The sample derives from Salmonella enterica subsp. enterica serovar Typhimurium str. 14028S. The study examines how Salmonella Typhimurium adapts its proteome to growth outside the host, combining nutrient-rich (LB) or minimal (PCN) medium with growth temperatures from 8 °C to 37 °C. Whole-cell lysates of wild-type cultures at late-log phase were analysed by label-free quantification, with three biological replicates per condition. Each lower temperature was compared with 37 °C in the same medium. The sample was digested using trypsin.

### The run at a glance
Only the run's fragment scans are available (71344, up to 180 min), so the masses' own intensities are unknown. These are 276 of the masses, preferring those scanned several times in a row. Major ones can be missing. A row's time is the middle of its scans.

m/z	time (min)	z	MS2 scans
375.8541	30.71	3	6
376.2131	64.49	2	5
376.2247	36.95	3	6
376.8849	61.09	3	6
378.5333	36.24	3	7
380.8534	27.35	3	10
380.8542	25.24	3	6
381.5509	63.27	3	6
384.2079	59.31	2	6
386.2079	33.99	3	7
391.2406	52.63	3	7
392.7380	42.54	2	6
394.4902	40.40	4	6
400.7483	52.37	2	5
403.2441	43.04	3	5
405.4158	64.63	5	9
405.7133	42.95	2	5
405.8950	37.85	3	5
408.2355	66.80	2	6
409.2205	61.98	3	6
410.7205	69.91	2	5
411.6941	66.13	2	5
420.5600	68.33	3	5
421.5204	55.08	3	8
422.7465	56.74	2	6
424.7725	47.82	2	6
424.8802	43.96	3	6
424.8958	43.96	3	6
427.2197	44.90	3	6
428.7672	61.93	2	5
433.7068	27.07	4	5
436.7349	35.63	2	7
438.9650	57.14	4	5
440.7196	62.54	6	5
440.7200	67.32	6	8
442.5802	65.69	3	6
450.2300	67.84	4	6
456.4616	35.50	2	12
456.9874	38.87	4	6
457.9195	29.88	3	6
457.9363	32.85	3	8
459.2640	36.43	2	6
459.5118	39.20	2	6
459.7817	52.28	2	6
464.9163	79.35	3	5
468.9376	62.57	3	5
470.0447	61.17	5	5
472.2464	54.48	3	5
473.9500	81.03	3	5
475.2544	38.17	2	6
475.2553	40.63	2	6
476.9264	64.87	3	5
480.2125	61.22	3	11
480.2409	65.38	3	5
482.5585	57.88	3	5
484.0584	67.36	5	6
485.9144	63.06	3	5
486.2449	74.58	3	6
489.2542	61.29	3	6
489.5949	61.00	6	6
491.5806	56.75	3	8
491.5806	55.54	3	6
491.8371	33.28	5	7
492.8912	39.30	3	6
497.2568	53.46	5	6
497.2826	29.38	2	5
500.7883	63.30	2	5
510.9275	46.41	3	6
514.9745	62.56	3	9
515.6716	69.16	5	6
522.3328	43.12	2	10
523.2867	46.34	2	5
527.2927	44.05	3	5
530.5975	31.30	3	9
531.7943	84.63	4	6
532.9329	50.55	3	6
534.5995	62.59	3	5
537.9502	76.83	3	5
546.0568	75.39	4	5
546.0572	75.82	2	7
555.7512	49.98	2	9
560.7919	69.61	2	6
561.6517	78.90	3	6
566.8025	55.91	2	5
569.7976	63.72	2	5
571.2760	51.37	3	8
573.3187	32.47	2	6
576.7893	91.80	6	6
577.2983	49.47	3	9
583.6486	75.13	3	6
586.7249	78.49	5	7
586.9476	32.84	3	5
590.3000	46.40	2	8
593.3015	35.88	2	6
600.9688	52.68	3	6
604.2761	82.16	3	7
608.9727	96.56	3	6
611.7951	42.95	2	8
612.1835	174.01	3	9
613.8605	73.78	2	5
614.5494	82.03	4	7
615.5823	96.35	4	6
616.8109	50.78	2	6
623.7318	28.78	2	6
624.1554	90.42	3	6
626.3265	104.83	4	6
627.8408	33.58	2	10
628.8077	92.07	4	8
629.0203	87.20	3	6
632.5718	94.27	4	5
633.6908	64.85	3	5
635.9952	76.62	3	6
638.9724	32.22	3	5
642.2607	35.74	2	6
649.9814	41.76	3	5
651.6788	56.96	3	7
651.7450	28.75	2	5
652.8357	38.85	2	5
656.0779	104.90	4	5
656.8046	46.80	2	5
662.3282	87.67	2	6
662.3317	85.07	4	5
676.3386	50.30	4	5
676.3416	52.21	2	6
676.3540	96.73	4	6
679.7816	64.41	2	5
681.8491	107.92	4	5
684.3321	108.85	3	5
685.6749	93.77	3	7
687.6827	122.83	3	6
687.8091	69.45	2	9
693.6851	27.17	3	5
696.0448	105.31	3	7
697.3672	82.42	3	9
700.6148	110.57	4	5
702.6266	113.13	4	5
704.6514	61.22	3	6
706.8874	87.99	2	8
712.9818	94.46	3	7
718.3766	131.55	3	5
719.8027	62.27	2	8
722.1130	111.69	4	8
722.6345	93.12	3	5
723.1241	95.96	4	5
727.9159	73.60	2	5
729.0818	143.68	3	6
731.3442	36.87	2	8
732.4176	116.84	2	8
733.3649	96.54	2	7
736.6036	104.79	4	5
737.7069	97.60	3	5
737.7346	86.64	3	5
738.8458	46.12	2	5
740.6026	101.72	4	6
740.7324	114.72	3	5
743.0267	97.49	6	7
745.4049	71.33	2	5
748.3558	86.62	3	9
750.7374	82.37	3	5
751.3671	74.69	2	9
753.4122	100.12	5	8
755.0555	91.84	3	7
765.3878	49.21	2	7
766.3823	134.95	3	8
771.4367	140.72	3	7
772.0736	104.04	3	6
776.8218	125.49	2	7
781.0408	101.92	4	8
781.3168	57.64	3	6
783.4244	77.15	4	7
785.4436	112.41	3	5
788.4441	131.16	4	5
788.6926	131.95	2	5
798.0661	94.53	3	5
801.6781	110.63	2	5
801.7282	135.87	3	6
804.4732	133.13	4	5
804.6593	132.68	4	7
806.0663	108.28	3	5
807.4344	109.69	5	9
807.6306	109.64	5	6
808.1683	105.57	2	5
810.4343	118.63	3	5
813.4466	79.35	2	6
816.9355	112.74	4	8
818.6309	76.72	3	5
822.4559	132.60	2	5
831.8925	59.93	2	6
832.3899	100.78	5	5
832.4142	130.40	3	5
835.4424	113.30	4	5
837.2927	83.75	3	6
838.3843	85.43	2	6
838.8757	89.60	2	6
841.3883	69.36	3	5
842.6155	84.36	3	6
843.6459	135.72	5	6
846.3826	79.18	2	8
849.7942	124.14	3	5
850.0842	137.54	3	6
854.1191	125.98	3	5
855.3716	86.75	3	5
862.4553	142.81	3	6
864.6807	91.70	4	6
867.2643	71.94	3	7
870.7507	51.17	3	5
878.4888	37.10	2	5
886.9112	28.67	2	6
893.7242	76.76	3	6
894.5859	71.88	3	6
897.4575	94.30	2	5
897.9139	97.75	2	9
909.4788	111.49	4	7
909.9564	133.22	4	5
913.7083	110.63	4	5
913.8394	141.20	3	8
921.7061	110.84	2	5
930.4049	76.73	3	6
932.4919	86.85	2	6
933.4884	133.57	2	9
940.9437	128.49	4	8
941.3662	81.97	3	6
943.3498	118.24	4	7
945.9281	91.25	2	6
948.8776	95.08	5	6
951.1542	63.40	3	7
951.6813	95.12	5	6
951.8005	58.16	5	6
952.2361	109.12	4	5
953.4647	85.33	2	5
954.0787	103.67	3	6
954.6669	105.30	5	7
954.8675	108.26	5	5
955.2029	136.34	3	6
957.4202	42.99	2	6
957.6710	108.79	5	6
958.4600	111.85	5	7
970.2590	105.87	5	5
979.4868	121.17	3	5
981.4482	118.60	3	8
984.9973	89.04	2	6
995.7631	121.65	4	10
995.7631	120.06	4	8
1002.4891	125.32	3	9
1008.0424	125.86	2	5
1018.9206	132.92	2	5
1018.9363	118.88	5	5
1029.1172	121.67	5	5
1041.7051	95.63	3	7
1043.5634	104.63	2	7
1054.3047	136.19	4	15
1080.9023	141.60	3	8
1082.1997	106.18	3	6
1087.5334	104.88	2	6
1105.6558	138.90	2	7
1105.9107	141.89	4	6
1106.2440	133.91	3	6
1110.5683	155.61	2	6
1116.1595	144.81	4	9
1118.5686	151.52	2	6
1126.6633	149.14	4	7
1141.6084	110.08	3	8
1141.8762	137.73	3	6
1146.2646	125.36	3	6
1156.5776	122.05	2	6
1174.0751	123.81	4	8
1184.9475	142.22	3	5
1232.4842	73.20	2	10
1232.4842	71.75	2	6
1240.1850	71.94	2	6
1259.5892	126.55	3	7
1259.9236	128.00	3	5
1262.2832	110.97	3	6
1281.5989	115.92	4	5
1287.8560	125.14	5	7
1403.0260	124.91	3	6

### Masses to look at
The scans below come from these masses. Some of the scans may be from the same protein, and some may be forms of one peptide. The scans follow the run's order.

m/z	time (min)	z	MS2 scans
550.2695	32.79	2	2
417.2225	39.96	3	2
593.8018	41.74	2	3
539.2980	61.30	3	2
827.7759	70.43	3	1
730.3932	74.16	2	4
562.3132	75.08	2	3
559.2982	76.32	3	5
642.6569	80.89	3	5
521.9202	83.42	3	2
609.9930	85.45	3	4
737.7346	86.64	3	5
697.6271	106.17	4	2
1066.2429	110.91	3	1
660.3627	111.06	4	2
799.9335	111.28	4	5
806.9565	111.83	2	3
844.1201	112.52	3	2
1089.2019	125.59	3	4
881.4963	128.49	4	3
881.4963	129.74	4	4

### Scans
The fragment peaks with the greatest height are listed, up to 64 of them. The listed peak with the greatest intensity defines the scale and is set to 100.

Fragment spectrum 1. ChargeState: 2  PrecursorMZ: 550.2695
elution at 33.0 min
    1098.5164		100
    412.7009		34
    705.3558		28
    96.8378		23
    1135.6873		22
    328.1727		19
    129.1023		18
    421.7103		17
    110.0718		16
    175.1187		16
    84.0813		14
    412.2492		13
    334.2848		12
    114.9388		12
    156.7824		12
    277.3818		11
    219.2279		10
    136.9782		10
Top hit: unidentified

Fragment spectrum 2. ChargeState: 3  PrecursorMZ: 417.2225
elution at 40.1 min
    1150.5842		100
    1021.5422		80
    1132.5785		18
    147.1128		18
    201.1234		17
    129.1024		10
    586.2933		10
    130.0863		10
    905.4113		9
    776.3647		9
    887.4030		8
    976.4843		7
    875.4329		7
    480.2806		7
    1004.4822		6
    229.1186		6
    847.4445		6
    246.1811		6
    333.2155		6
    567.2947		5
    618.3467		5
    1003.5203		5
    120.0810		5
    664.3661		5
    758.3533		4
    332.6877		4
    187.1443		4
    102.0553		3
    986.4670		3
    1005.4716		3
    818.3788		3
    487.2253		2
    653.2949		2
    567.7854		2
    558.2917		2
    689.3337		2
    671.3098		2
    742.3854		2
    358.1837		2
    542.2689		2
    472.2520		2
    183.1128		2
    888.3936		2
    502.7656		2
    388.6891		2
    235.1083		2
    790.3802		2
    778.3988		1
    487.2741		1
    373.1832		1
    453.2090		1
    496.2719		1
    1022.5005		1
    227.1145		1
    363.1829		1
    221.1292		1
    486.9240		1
Top hit: VESRNPSFSVK (firm, 99%)
Ion assignments: 147.1128 (y1) | 246.1811 (y2) | 333.2155 (y3) | 480.2806 (y4) | 664.3661 (y6) | 332.6877 (y6++) | 1021.5422 (y9) | 1150.5842 (y10) | 229.1186 (b2) | 472.2520 (b4) | 586.2933 (b5) | 1004.4822 (b9) | 129.1024 (y1-H2O) | 130.0863 (y1-NH3) | 502.7656 (y9-NH3++) | 1132.5785 (y10-H2O) | 986.4670 (b9-H2O) | 201.1234 (a2) | 976.4843 (a9) | 235.1083 (int(SF)) | 358.1837 (int(SRN)) | 373.1832 (int(ESR)) | 487.2253 (int(ESRN)) | 102.0553 (imm E) | 120.0810 (imm F)

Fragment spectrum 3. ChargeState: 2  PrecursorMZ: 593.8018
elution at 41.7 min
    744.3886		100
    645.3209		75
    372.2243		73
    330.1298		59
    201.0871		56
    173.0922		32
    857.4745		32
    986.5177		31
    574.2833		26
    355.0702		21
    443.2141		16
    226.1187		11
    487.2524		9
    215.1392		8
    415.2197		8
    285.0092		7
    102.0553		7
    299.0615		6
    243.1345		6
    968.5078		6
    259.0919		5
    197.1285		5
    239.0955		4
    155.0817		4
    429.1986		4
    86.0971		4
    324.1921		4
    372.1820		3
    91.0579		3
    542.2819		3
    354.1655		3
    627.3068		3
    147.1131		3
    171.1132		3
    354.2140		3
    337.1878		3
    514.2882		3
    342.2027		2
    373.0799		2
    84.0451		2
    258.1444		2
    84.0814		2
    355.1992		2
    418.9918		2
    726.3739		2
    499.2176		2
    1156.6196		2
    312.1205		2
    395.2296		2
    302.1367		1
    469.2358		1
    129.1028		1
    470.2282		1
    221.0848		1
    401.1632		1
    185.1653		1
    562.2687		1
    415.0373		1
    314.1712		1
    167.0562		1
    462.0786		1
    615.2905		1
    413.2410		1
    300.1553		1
Top hit: AEEIVASDPQK (firm, 99%)
Ion assignments: 147.1131 (y1) | 372.2243 (y3) | 487.2524 (y4) | 574.2833 (y5) | 645.3209 (y6) | 744.3886 (y7) | 857.4745 (y8) | 986.5177 (y9) | 201.0871 (b2) | 330.1298 (b3) | 443.2141 (b4) | 542.2819 (b5) | 129.1028 (y1-H2O) | 258.1444 (y2-NH3) | 354.2140 (y3-H2O) | 355.1992 (y3-NH3) | 469.2358 (y4-H2O) | 470.2282 (y4-NH3) | 627.3068 (y6-H2O) | 726.3739 (y7-H2O) | 968.5078 (y9-H2O) | 312.1205 (b3-H2O) | 173.0922 (a2) | 302.1367 (a3) | 415.2197 (a4) | 514.2882 (a5) | 171.1132 (int(VA)) | 215.1392 (int(EI-CO)) | 226.1187 (int(PQ)) | 243.1345 (int(EI)) | 259.0919 (int(EE)) | 324.1921 (int(EIV-H2O)) | 342.2027 (int(EIV)) | 413.2410 (int(EIVA)) | 84.0451 (imm E-H2O) | 84.0814 (imm K-NH3) | 86.0971 (imm L/I) | 102.0553 (imm E)

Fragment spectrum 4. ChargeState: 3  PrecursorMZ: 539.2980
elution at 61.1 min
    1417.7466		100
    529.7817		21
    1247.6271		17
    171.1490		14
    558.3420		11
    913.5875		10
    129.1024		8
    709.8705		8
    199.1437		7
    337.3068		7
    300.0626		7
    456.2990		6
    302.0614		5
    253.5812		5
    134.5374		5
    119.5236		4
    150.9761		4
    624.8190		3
Top hit: VVGITNEEAISTARR (tentative, 60%); or anything else (tentative, 40%)
Ion assignments: 1247.6271 (y11) | 1417.7466 (y13) | 199.1437 (b2) | 171.1490 (a2)

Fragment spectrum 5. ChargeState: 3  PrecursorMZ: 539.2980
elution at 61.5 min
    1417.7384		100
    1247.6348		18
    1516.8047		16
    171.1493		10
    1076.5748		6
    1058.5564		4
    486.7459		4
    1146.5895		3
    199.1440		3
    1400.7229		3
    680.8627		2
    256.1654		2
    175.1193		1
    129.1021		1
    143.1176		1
Top hit: VVGITNEEAISTARR (good, 90%)
Ion assignments: 175.1193 (y1) | 1146.5895 (y10) | 1247.6348 (y11) | 680.8627 (y12++) | 1417.7384 (y13) | 1516.8047 (y14) | 199.1440 (b2) | 256.1654 (b3) | 1400.7229 (y13-NH3) | 171.1493 (a2)

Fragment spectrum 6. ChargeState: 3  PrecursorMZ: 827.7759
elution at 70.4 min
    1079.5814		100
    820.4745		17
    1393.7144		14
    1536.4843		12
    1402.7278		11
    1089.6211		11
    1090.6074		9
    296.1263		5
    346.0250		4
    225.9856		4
Top hit: AVRPAPVEPATPSEPPQNANPITK (tentative, 60%); or anything else (tentative, 40%)
Ion assignments: 1079.5814 (y10) | 820.4745 (b8) | 1089.6211 (b11) | 1402.7278 (b14)

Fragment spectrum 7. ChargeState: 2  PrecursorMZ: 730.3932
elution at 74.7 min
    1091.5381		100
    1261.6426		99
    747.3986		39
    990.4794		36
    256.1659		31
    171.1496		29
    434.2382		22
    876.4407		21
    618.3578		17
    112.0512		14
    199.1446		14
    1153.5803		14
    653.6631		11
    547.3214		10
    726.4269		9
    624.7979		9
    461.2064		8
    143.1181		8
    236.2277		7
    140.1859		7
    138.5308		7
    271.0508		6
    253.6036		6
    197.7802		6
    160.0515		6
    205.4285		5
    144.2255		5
Against scan 5, this peptide measures about 156.10 Da lighter. The peaks in common include scan 5's b2 and b3. Shifted by that mass: scan 5's y10 to 990.4794 (y9 here), y11 to 1091.5381 (y10 here), y13 to 1261.6426 (y12 here).
Top hit: VVGITNEEAISTAR (firm, 99%)
Ion assignments: 434.2382 (y4) | 547.3214 (y5) | 618.3578 (y6) | 747.3986 (y7) | 876.4407 (y8) | 990.4794 (y9) | 1091.5381 (y10) | 1261.6426 (y12) | 199.1446 (b2) | 256.1659 (b3) | 171.1496 (a2)

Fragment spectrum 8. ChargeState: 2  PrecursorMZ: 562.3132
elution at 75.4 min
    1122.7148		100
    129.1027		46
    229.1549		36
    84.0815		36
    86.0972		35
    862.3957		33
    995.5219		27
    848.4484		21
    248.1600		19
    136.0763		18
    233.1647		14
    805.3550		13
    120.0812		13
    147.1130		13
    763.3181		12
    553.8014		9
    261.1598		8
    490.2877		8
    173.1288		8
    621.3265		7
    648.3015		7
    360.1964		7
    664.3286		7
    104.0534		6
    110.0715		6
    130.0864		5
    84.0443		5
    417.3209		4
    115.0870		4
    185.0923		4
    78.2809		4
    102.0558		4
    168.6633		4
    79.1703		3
Top hit: KFNLMLETK (firm, 99%)
Ion assignments: 147.1130 (y1) | 248.1600 (y2) | 490.2877 (y4) | 621.3265 (y5) | 848.4484 (y7) | 995.5219 (y8) | 129.1027 (y1-H2O) | 130.0864 (y1-NH3) | 553.8014 (precursor-NH3++) | 84.0443 (imm E-H2O) | 84.0815 (imm K-NH3) | 86.0972 (imm L/I) | 102.0558 (imm E) | 104.0534 (imm M) | 120.0812 (imm F)

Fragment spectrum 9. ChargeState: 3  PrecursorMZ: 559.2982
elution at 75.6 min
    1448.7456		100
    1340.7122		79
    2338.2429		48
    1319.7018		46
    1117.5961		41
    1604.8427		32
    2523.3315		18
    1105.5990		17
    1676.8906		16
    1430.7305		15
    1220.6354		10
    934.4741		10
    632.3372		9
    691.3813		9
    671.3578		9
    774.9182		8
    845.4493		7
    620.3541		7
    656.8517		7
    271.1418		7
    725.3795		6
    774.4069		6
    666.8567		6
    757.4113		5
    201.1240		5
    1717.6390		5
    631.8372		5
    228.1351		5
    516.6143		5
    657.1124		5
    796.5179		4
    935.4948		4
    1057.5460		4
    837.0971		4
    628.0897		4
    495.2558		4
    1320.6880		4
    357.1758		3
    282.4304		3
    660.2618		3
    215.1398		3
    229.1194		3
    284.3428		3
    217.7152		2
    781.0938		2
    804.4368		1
Top hit: AGVEVDDRGFIRVDK (good, 90%)
Ion assignments: 1105.5990 (y9) | 1220.6354 (y10) | 1319.7018 (y11) | 1448.7456 (y12) | 774.4069 (y13++) | 1604.8427 (y14) | 228.1351 (b3) | 357.1758 (b4) | 1430.7305 (y12-H2O)

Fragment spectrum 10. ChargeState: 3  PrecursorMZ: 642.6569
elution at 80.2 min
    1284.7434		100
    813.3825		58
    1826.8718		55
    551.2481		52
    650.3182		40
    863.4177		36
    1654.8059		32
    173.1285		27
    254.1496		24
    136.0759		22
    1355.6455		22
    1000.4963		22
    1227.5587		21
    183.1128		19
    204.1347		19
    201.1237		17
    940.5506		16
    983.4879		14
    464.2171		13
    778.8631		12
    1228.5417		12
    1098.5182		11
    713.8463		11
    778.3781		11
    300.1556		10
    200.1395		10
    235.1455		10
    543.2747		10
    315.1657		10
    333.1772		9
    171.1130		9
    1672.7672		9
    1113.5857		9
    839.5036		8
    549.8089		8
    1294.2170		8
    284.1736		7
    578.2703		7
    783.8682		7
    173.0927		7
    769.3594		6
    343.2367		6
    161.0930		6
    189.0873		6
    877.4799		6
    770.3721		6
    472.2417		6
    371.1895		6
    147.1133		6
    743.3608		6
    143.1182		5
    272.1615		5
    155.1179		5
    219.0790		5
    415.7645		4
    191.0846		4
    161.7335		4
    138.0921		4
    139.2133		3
Top hit: VTAVEAKEDGIYVSMEGK (firm, 99%)
Ion assignments: 147.1133 (y1) | 204.1347 (y2) | 333.1772 (y3) | 464.2171 (y4) | 551.2481 (y5) | 650.3182 (y6) | 813.3825 (y7) | 983.4879 (y9) | 1098.5182 (y10) | 1227.5587 (y11) | 1355.6455 (y12) | 713.8463 (y13++) | 778.3781 (y14++) | 1654.8059 (y15) | 863.4177 (y16++) | 1826.8718 (y17) | 201.1237 (b2) | 272.1615 (b3) | 472.2417 (b9++) | 1000.4963 (b10) | 1113.5857 (b11) | 315.1657 (y3-H2O) | 769.3594 (y14-H2O++) | 183.1128 (b2-H2O) | 254.1496 (b3-H2O) | 173.1285 (a2) | 143.1182 (int(AV-CO)) | 171.1130 (int(AV)) | 173.0927 (int(TA)) | 191.0846 (int(SM-CO)) | 200.1395 (int(AK)) | 219.0790 (int(SM)) | 300.1556 (int(AVE)) | 136.0759 (imm Y)

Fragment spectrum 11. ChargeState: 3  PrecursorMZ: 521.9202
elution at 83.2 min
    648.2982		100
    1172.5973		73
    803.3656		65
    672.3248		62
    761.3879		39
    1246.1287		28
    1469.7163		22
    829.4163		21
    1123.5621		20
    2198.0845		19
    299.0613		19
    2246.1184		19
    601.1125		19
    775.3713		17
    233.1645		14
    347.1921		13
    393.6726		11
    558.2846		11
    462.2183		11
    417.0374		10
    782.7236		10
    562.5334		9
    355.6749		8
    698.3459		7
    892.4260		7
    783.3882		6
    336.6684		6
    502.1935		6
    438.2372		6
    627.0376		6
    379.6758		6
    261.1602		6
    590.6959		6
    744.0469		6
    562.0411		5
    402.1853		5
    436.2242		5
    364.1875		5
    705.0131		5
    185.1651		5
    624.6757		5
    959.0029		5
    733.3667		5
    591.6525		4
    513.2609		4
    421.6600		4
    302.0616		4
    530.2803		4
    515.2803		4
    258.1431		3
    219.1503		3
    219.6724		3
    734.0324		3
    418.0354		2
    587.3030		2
Top hit: C[Carbamidomethyl]RIGANMIWDAEK (firm, 99%)
Ion assignments: 347.1921 (y3) | 462.2183 (y4) | 648.2982 (y5) | 761.3879 (y6) | 892.4260 (y7) | 558.2846 (b5) | 672.3248 (b6) | 336.6684 (b6++) | 803.3656 (b7) | 402.1853 (b7++) | 258.1431 (y2-H2O) | 393.6726 (b7-NH3++) | 775.3713 (a7) | 502.1935 (int(WDAE))

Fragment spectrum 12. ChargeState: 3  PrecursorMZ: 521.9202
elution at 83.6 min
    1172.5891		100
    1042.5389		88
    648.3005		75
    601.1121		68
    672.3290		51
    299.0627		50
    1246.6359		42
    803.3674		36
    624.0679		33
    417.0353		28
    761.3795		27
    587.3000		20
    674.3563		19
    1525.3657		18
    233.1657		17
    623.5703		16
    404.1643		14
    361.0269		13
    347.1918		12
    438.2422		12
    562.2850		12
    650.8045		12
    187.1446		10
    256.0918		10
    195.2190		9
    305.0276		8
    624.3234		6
Same precursor as scan 11 and at about the same time. The peaks in common include that scan's b6, b7, y3, y5 and y6.
Top hit: C[Carbamidomethyl]RIGANMIWDAEK (good, 90%)
Ion assignments: 347.1918 (y3) | 648.3005 (y5) | 761.3795 (y6) | 672.3290 (b6) | 803.3674 (b7)

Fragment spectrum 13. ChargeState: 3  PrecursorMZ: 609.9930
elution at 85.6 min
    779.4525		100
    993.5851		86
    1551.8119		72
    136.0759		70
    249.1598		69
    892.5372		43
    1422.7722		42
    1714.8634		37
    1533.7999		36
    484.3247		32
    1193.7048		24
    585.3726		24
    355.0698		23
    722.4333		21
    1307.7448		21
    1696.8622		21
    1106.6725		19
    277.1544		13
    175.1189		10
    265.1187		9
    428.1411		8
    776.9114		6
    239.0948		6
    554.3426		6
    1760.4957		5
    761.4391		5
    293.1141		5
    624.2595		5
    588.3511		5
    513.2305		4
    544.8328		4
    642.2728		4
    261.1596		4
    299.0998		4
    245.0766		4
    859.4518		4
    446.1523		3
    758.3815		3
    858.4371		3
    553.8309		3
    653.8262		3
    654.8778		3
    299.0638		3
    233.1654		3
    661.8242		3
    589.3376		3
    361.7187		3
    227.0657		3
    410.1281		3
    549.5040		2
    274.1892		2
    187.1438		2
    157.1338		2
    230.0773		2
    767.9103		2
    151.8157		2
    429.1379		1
Top hit: IYEDNSLTIGHTPLVR (firm, 99%)
Ion assignments: 175.1189 (y1) | 274.1892 (y2) | 484.3247 (y4) | 585.3726 (y5) | 722.4333 (y6) | 361.7187 (y6++) | 779.4525 (y7) | 892.5372 (y8) | 993.5851 (y9) | 1106.6725 (y10) | 1193.7048 (y11) | 1307.7448 (y12) | 1422.7722 (y13) | 1551.8119 (y14) | 1714.8634 (y15) | 277.1544 (b2) | 761.4391 (y7-H2O) | 544.8328 (y10-H2O++) | 588.3511 (y11-H2O++) | 1533.7999 (y14-H2O) | 1696.8622 (y15-H2O) | 249.1598 (a2) | 227.0657 (int(ED-H2O)) | 230.0773 (int(DN)) | 245.0766 (int(ED)) | 265.1187 (int(YE-CO)) | 293.1141 (int(YE)) | 446.1523 (int(EDNS)) | 136.0759 (imm Y)

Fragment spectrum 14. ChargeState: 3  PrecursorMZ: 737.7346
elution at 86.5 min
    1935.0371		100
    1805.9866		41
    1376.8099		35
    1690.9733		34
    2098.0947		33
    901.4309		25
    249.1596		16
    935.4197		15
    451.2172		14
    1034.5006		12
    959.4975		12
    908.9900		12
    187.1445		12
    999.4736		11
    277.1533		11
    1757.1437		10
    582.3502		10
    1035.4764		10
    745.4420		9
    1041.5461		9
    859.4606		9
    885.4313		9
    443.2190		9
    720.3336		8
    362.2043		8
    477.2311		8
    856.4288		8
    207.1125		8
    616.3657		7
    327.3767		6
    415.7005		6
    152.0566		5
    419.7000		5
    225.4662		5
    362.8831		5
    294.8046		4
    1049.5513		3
Compared with scan 13, the neutral mass is about 383.22 Da heavier. Shared peaks include scan 13's b2. Moved by the same mass: that scan's y9 to 1376.8099 (y12 here), y12 to 1690.9733 (y15 here), y13 to 1805.9866 (y16 here), y14 to 1935.0371 (y17 here), y15 to 2098.0947 (y18 here).
Top hit: IYEDNSLTIGHTPLVRLNR (good, 90%)
Ion assignments: 1376.8099 (y12) | 745.4420 (y13++) | 1690.9733 (y15) | 1805.9866 (y16) | 1935.0371 (y17) | 2098.0947 (y18) | 1049.5513 (y18++) | 277.1533 (b2) | 959.4975 (y17-NH3++) | 249.1596 (a2)

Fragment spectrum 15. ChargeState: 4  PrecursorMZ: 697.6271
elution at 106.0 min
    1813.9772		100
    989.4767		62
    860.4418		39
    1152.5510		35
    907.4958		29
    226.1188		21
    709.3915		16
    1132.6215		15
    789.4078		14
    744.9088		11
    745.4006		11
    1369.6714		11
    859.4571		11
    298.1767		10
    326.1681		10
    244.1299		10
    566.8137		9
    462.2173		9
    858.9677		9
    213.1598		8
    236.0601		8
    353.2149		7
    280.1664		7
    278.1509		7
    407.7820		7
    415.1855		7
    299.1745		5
Top hit: VIPSIAYTEPEVAWVGLTEKEAKEK (good, 90%)
Ion assignments: 1132.6215 (y10) | 566.8137 (y10++) | 709.3915 (y12++) | 744.9088 (y13++) | 858.9677 (y15++) | 1813.9772 (y16) | 907.4958 (y16++) | 213.1598 (b2) | 280.1664 (int(IPS-H2O)) | 298.1767 (int(IPS))

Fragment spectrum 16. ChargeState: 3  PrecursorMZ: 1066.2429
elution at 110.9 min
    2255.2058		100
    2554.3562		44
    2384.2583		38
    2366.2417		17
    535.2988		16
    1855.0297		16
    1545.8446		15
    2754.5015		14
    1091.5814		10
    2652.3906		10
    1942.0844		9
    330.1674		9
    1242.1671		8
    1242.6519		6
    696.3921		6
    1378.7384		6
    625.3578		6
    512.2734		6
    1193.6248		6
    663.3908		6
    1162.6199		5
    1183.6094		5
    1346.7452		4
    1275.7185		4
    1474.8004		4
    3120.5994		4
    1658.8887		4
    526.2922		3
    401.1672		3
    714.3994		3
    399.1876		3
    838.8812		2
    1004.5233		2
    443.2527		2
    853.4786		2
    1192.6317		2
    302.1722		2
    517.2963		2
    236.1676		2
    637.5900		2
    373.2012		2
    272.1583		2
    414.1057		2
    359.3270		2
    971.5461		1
Top hit: TDLITVAVEPTDSPVIAQALAGEEIKPGPHK (tentative, 50%); or TDLITVAVEPTDSPVIAQALAGEELKPGPHK (tentative, 50%)
Ion assignments for the first candidate: 535.2988 (y5) | 663.3908 (y6) | 1091.5814 (y10) | 1162.6199 (y11) | 1275.7185 (y12) | 1346.7452 (y13) | 1474.8004 (y14) | 1545.8446 (y15) | 1855.0297 (y18) | 1942.0844 (y19) | 971.5461 (y19++) | 2255.2058 (y22) | 2384.2583 (y23) | 1192.6317 (y23++) | 1242.1671 (y24++) | 2554.3562 (y25) | 2754.5015 (y27) | 330.1674 (b3) | 443.2527 (b4) | 714.3994 (b7) | 2366.2417 (y23-H2O) | 1183.6094 (y23-H2O++) | 526.2922 (b5-H2O) | 625.3578 (b6-H2O) | 696.3921 (b7-H2O) | 302.1722 (a3) | 399.1876 (int(DSPV)) | 401.1672 (int(PTDS))

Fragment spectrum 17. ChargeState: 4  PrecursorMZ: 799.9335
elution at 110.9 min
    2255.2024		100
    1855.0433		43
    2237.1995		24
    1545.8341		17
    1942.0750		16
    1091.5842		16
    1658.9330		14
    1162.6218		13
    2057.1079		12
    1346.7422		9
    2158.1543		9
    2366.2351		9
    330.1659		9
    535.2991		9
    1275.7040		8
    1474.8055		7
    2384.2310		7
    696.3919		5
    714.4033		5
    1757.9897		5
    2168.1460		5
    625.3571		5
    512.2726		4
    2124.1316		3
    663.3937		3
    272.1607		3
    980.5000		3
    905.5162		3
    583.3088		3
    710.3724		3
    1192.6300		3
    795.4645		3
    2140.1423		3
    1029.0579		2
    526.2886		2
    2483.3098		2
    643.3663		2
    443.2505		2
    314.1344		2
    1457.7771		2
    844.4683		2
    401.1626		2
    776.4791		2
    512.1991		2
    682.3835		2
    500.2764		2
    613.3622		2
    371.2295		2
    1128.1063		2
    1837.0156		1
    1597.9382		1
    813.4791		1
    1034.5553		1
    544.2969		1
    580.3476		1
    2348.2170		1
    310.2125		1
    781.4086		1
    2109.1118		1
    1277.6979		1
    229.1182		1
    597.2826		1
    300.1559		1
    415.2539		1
Top hit: TDLITVAVEPTDSPVIAQALAGEEIKPGPHK (tentative, 50%); or TDLITVAVEPTDSPVIAQALAGEELKPGPHK (tentative, 50%)
Ion assignments for the first candidate: 535.2991 (y5) | 663.3937 (y6) | 776.4791 (y7) | 905.5162 (y8) | 1034.5553 (y9) | 1091.5842 (y10) | 1162.6218 (y11) | 1275.7040 (y12) | 1346.7422 (y13) | 1474.8055 (y14) | 1545.8341 (y15) | 1658.9330 (y16) | 1757.9897 (y17) | 1855.0433 (y18) | 1942.0750 (y19) | 2057.1079 (y20) | 1029.0579 (y20++) | 2158.1543 (y21) | 2255.2024 (y22) | 1128.1063 (y22++) | 2384.2310 (y23) | 1192.6300 (y23++) | 2483.3098 (y24) | 330.1659 (b3) | 443.2505 (b4) | 544.2969 (b5) | 643.3663 (b6) | 714.4033 (b7) | 813.4791 (b8) | 1457.7771 (y14-NH3) | 2140.1423 (y21-H2O) | 2237.1995 (y22-H2O) | 2366.2351 (y23-H2O) | 526.2886 (b5-H2O) | 625.3571 (b6-H2O) | 696.3919 (b7-H2O) | 795.4645 (b8-H2O) | 415.2539 (a4) | 229.1182 (int(DL)) | 272.1607 (int(TVA)) | 300.1559 (int(AVE)) | 310.2125 (int(PVI)) | 314.1344 (int(PTD)) | 371.2295 (int(EIK)) | 580.3476 (int(PVIAQA))

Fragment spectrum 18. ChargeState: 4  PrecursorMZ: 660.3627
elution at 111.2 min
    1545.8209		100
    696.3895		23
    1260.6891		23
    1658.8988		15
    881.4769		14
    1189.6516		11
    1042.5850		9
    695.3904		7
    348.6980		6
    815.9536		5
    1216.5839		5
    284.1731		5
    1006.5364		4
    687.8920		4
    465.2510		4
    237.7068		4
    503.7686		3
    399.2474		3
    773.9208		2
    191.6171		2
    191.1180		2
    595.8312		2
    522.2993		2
Top hit: [Gln->pyro-Glu]-QLRTNVPHIFAIGDIVGQPMLAHK (good, 90%)
Ion assignments: 284.1731 (y2) | 696.3895 (y6) | 348.6980 (y6++) | 881.4769 (y8) | 191.1180 (b3++) | 695.3904 (b6) | 465.2510 (b8++) | 1042.5850 (b9) | 1189.6516 (b10) | 1260.6891 (b11) | 1545.8209 (b14) | 1658.8988 (b15)

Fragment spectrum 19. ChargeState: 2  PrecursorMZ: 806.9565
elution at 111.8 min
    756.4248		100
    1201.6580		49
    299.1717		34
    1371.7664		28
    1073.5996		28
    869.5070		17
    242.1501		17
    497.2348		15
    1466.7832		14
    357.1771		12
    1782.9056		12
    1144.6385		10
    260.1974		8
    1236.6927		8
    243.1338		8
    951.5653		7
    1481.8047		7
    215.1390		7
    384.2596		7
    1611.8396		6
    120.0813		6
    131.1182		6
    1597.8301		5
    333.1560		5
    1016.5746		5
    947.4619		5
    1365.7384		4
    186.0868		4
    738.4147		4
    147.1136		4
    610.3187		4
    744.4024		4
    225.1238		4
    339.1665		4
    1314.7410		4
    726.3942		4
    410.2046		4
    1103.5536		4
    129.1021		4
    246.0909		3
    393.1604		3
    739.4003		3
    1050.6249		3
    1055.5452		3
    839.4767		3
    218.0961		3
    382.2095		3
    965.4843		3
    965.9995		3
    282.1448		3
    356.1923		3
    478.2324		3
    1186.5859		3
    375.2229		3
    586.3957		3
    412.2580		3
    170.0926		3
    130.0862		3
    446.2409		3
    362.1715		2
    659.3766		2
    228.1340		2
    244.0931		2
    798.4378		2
Top hit: IQGIGAGFIPGNLDLK (firm, 99%)
Ion assignments: 147.1136 (y1) | 260.1974 (y2) | 375.2229 (y3) | 659.3766 (y6) | 756.4248 (y7) | 869.5070 (y8) | 1016.5746 (y9) | 1073.5996 (y10) | 1144.6385 (y11) | 1201.6580 (y12) | 1314.7410 (y13) | 1371.7664 (y14) | 242.1501 (b2) | 299.1717 (b3) | 412.2580 (b4) | 744.4024 (b8) | 129.1021 (y1-H2O) | 130.0862 (y1-NH3) | 738.4147 (y7-H2O) | 739.4003 (y7-NH3) | 1481.8047 (y15-H2O) | 225.1238 (b2-NH3) | 282.1448 (b3-NH3) | 726.3942 (b8-H2O) | 839.4767 (b9-H2O) | 384.2596 (a4) | 798.4378 (precursor-NH3++) | 186.0868 (int(QG)) | 228.1340 (int(NL)) | 333.1560 (int(GAGF)) | 356.1923 (int(QGIG)) | 382.2095 (int(IPGN)) | 497.2348 (int(PGNLD)) | 610.3187 (int(PGNLDL)) | 120.0813 (imm F)
Likely co-fragmented peptide: LENMFANMTEGEVHEVNIVLK (3+, m/z 806.40): 243.1338 (b2) | 357.1771 (b3) | 586.3957 (y5) | 951.5653 (y8) | 1050.6249 (y9) | 1236.6927 (y11) | 1365.7384 (y12) | 1466.7832 (y13) | 1597.8301 (y14) | 1782.9056 (y16)

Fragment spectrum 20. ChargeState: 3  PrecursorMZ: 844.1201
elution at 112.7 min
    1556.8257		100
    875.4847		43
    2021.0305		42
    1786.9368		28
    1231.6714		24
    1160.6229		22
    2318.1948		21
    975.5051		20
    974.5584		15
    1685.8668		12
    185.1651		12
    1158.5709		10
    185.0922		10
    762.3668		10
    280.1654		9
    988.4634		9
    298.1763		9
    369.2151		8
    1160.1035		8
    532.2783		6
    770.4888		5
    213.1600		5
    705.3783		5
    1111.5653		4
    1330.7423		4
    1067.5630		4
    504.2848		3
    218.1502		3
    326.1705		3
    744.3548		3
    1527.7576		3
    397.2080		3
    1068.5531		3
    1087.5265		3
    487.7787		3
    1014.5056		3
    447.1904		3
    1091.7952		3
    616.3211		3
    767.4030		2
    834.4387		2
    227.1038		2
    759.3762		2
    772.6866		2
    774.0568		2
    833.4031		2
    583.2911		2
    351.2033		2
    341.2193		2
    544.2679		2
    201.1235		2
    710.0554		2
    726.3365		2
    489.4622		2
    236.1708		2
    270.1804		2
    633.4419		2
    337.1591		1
Top hit: VIPSIAYTEPEVAWVGLTEKEAK (firm, 99%)
Ion assignments: 218.1502 (y2) | 705.3783 (y6) | 875.4847 (y8) | 974.5584 (y9) | 487.7787 (y9++) | 1160.6229 (y10) | 1231.6714 (y11) | 1330.7423 (y12) | 1685.8668 (y15) | 1786.9368 (y16) | 975.5051 (y17++) | 2021.0305 (y18) | 1067.5630 (y19++) | 2318.1948 (y21) | 213.1600 (b2) | 1556.8257 (b14) | 201.1235 (y2-NH3) | 834.4387 (y15-H2O++) | 185.1651 (a2) | 185.0922 (int(PS)) | 227.1038 (int(EP)) | 270.1804 (int(VGL)) | 280.1654 (int(IPS-H2O)) | 298.1763 (int(IPS)) | 326.1705 (int(PEV)) | 369.2151 (int(PSIA)) | 397.2080 (int(PEVA)) | 532.2783 (int(PSIAY)) | 583.2911 (int(PEVAW))

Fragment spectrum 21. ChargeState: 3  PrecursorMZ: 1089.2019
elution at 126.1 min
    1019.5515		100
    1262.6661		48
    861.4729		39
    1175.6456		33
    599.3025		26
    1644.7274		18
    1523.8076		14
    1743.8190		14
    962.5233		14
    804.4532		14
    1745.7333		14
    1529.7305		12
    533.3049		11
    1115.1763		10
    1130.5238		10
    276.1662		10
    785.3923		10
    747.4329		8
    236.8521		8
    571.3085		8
Top hit: TTGPEIWEDTDGQVDVFISGVGTGGTLTGVTR (good, 90%)
Ion assignments: 276.1662 (y2) | 533.3049 (y5) | 747.4329 (y7) | 804.4532 (y8) | 861.4729 (y9) | 962.5233 (y10) | 1019.5515 (y11) | 1175.6456 (y13) | 1262.6661 (y14) | 599.3025 (b6) | 785.3923 (b7) | 1644.7274 (b15) | 571.3085 (a6)

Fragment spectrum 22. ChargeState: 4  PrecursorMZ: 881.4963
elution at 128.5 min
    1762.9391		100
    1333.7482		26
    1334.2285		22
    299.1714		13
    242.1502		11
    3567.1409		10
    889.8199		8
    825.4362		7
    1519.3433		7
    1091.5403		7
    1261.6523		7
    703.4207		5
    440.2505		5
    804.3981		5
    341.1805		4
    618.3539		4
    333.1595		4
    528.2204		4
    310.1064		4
Compared with scan 7, the neutral mass is about 2063.18 Da heavier. The peaks in common include that scan's y6, y10 and y12.
Top hit: IQGIGAGFIPGNLDLKLIDKVVGITNEEAISTAR (tentative, 60%); or anything else (tentative, 40%)
Ion assignments: 618.3539 (y6) | 1091.5403 (y10) | 1261.6523 (y12) | 1333.7482 (y25++) | 242.1502 (b2) | 299.1714 (b3) | 1519.3433 (y29-NH3++) | 333.1595 (int(GAGF))

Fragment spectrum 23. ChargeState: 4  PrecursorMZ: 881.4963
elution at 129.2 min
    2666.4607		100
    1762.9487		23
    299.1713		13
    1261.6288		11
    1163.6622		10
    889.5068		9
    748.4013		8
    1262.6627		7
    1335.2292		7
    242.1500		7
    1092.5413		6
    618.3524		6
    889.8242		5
Compared with scan 19, the neutral mass is about 1910.06 Da heavier. Recurring here: that scan's b2 and b3. Moved by the same mass: that scan's y7 to 2666.4607 (y25 here).
Top hit: IQGIGAGFIPGNLDLKLIDKVVGITNEEAISTAR (tentative, 60%); or anything else (tentative, 40%)
Ion assignments: 618.3524 (y6) | 1261.6288 (y12) | 2666.4607 (y25) | 889.5068 (y25+++) | 242.1500 (b2) | 299.1713 (b3)

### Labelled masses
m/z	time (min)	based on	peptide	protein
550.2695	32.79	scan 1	no label	-
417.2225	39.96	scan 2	VESRNPSFSVK	cysK
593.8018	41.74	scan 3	AEEIVASDPQK	cysK
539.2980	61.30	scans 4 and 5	VVGITNEEAISTARR	cysK
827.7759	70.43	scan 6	AVRPAPVEPATPSEPPQNANPITK (uncertain)	minC, if the peptide is right
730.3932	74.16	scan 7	VVGITNEEAISTAR	cysK
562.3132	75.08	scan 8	KFNLMLETK	lpdA
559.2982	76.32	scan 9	AGVEVDDRGFIRVDK	lpdA
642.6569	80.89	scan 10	VTAVEAKEDGIYVSMEGK	lpdA
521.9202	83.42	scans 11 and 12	C[Carbamidomethyl]RIGANMIWDAEK	cysK
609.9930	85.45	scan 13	IYEDNSLTIGHTPLVR	cysK
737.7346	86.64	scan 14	IYEDNSLTIGHTPLVRLNR	cysK
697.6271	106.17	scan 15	VIPSIAYTEPEVAWVGLTEKEAKEK	lpdA
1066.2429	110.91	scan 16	TDLITVAVEPTDSPVIAQALAGEEIKPGPHK (I or L uncertain)	cysK
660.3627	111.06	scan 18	[Gln->pyro-Glu]-QLRTNVPHIFAIGDIVGQPMLAHK	lpdA
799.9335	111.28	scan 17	TDLITVAVEPTDSPVIAQALAGEEIKPGPHK (I or L uncertain)	cysK
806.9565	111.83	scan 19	IQGIGAGFIPGNLDLK	cysK
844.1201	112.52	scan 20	VIPSIAYTEPEVAWVGLTEKEAK	lpdA
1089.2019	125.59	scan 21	TTGPEIWEDTDGQVDVFISGVGTGGTLTGVTR	cysK
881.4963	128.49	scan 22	IQGIGAGFIPGNLDLKLIDKVVGITNEEAISTAR (uncertain)	cysK, if the peptide is right
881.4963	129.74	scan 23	IQGIGAGFIPGNLDLKLIDKVVGITNEEAISTAR (uncertain)	cysK, if the peptide is right

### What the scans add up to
- Scans 2, 3, 5, 7, 11, 12, 13, 14, 16, 17, 19 and 21: 10 peptides of Cysteine synthase A (cysK, P0A1E3). These scans cover residues 4-22, 32-55, 127-137, 156-187, 196-242 and 247-261 of its 323 residues. Scans 4, 22 and 23 may belong here too.
- Scans 8, 9, 10, 15, 18 and 20: 6 peptides of Dihydrolipoyl dehydrogenase (lpdA, A0A0F6AWV0). These scans cover residues 229-255, 285-323 and 346-370 of its 474 residues.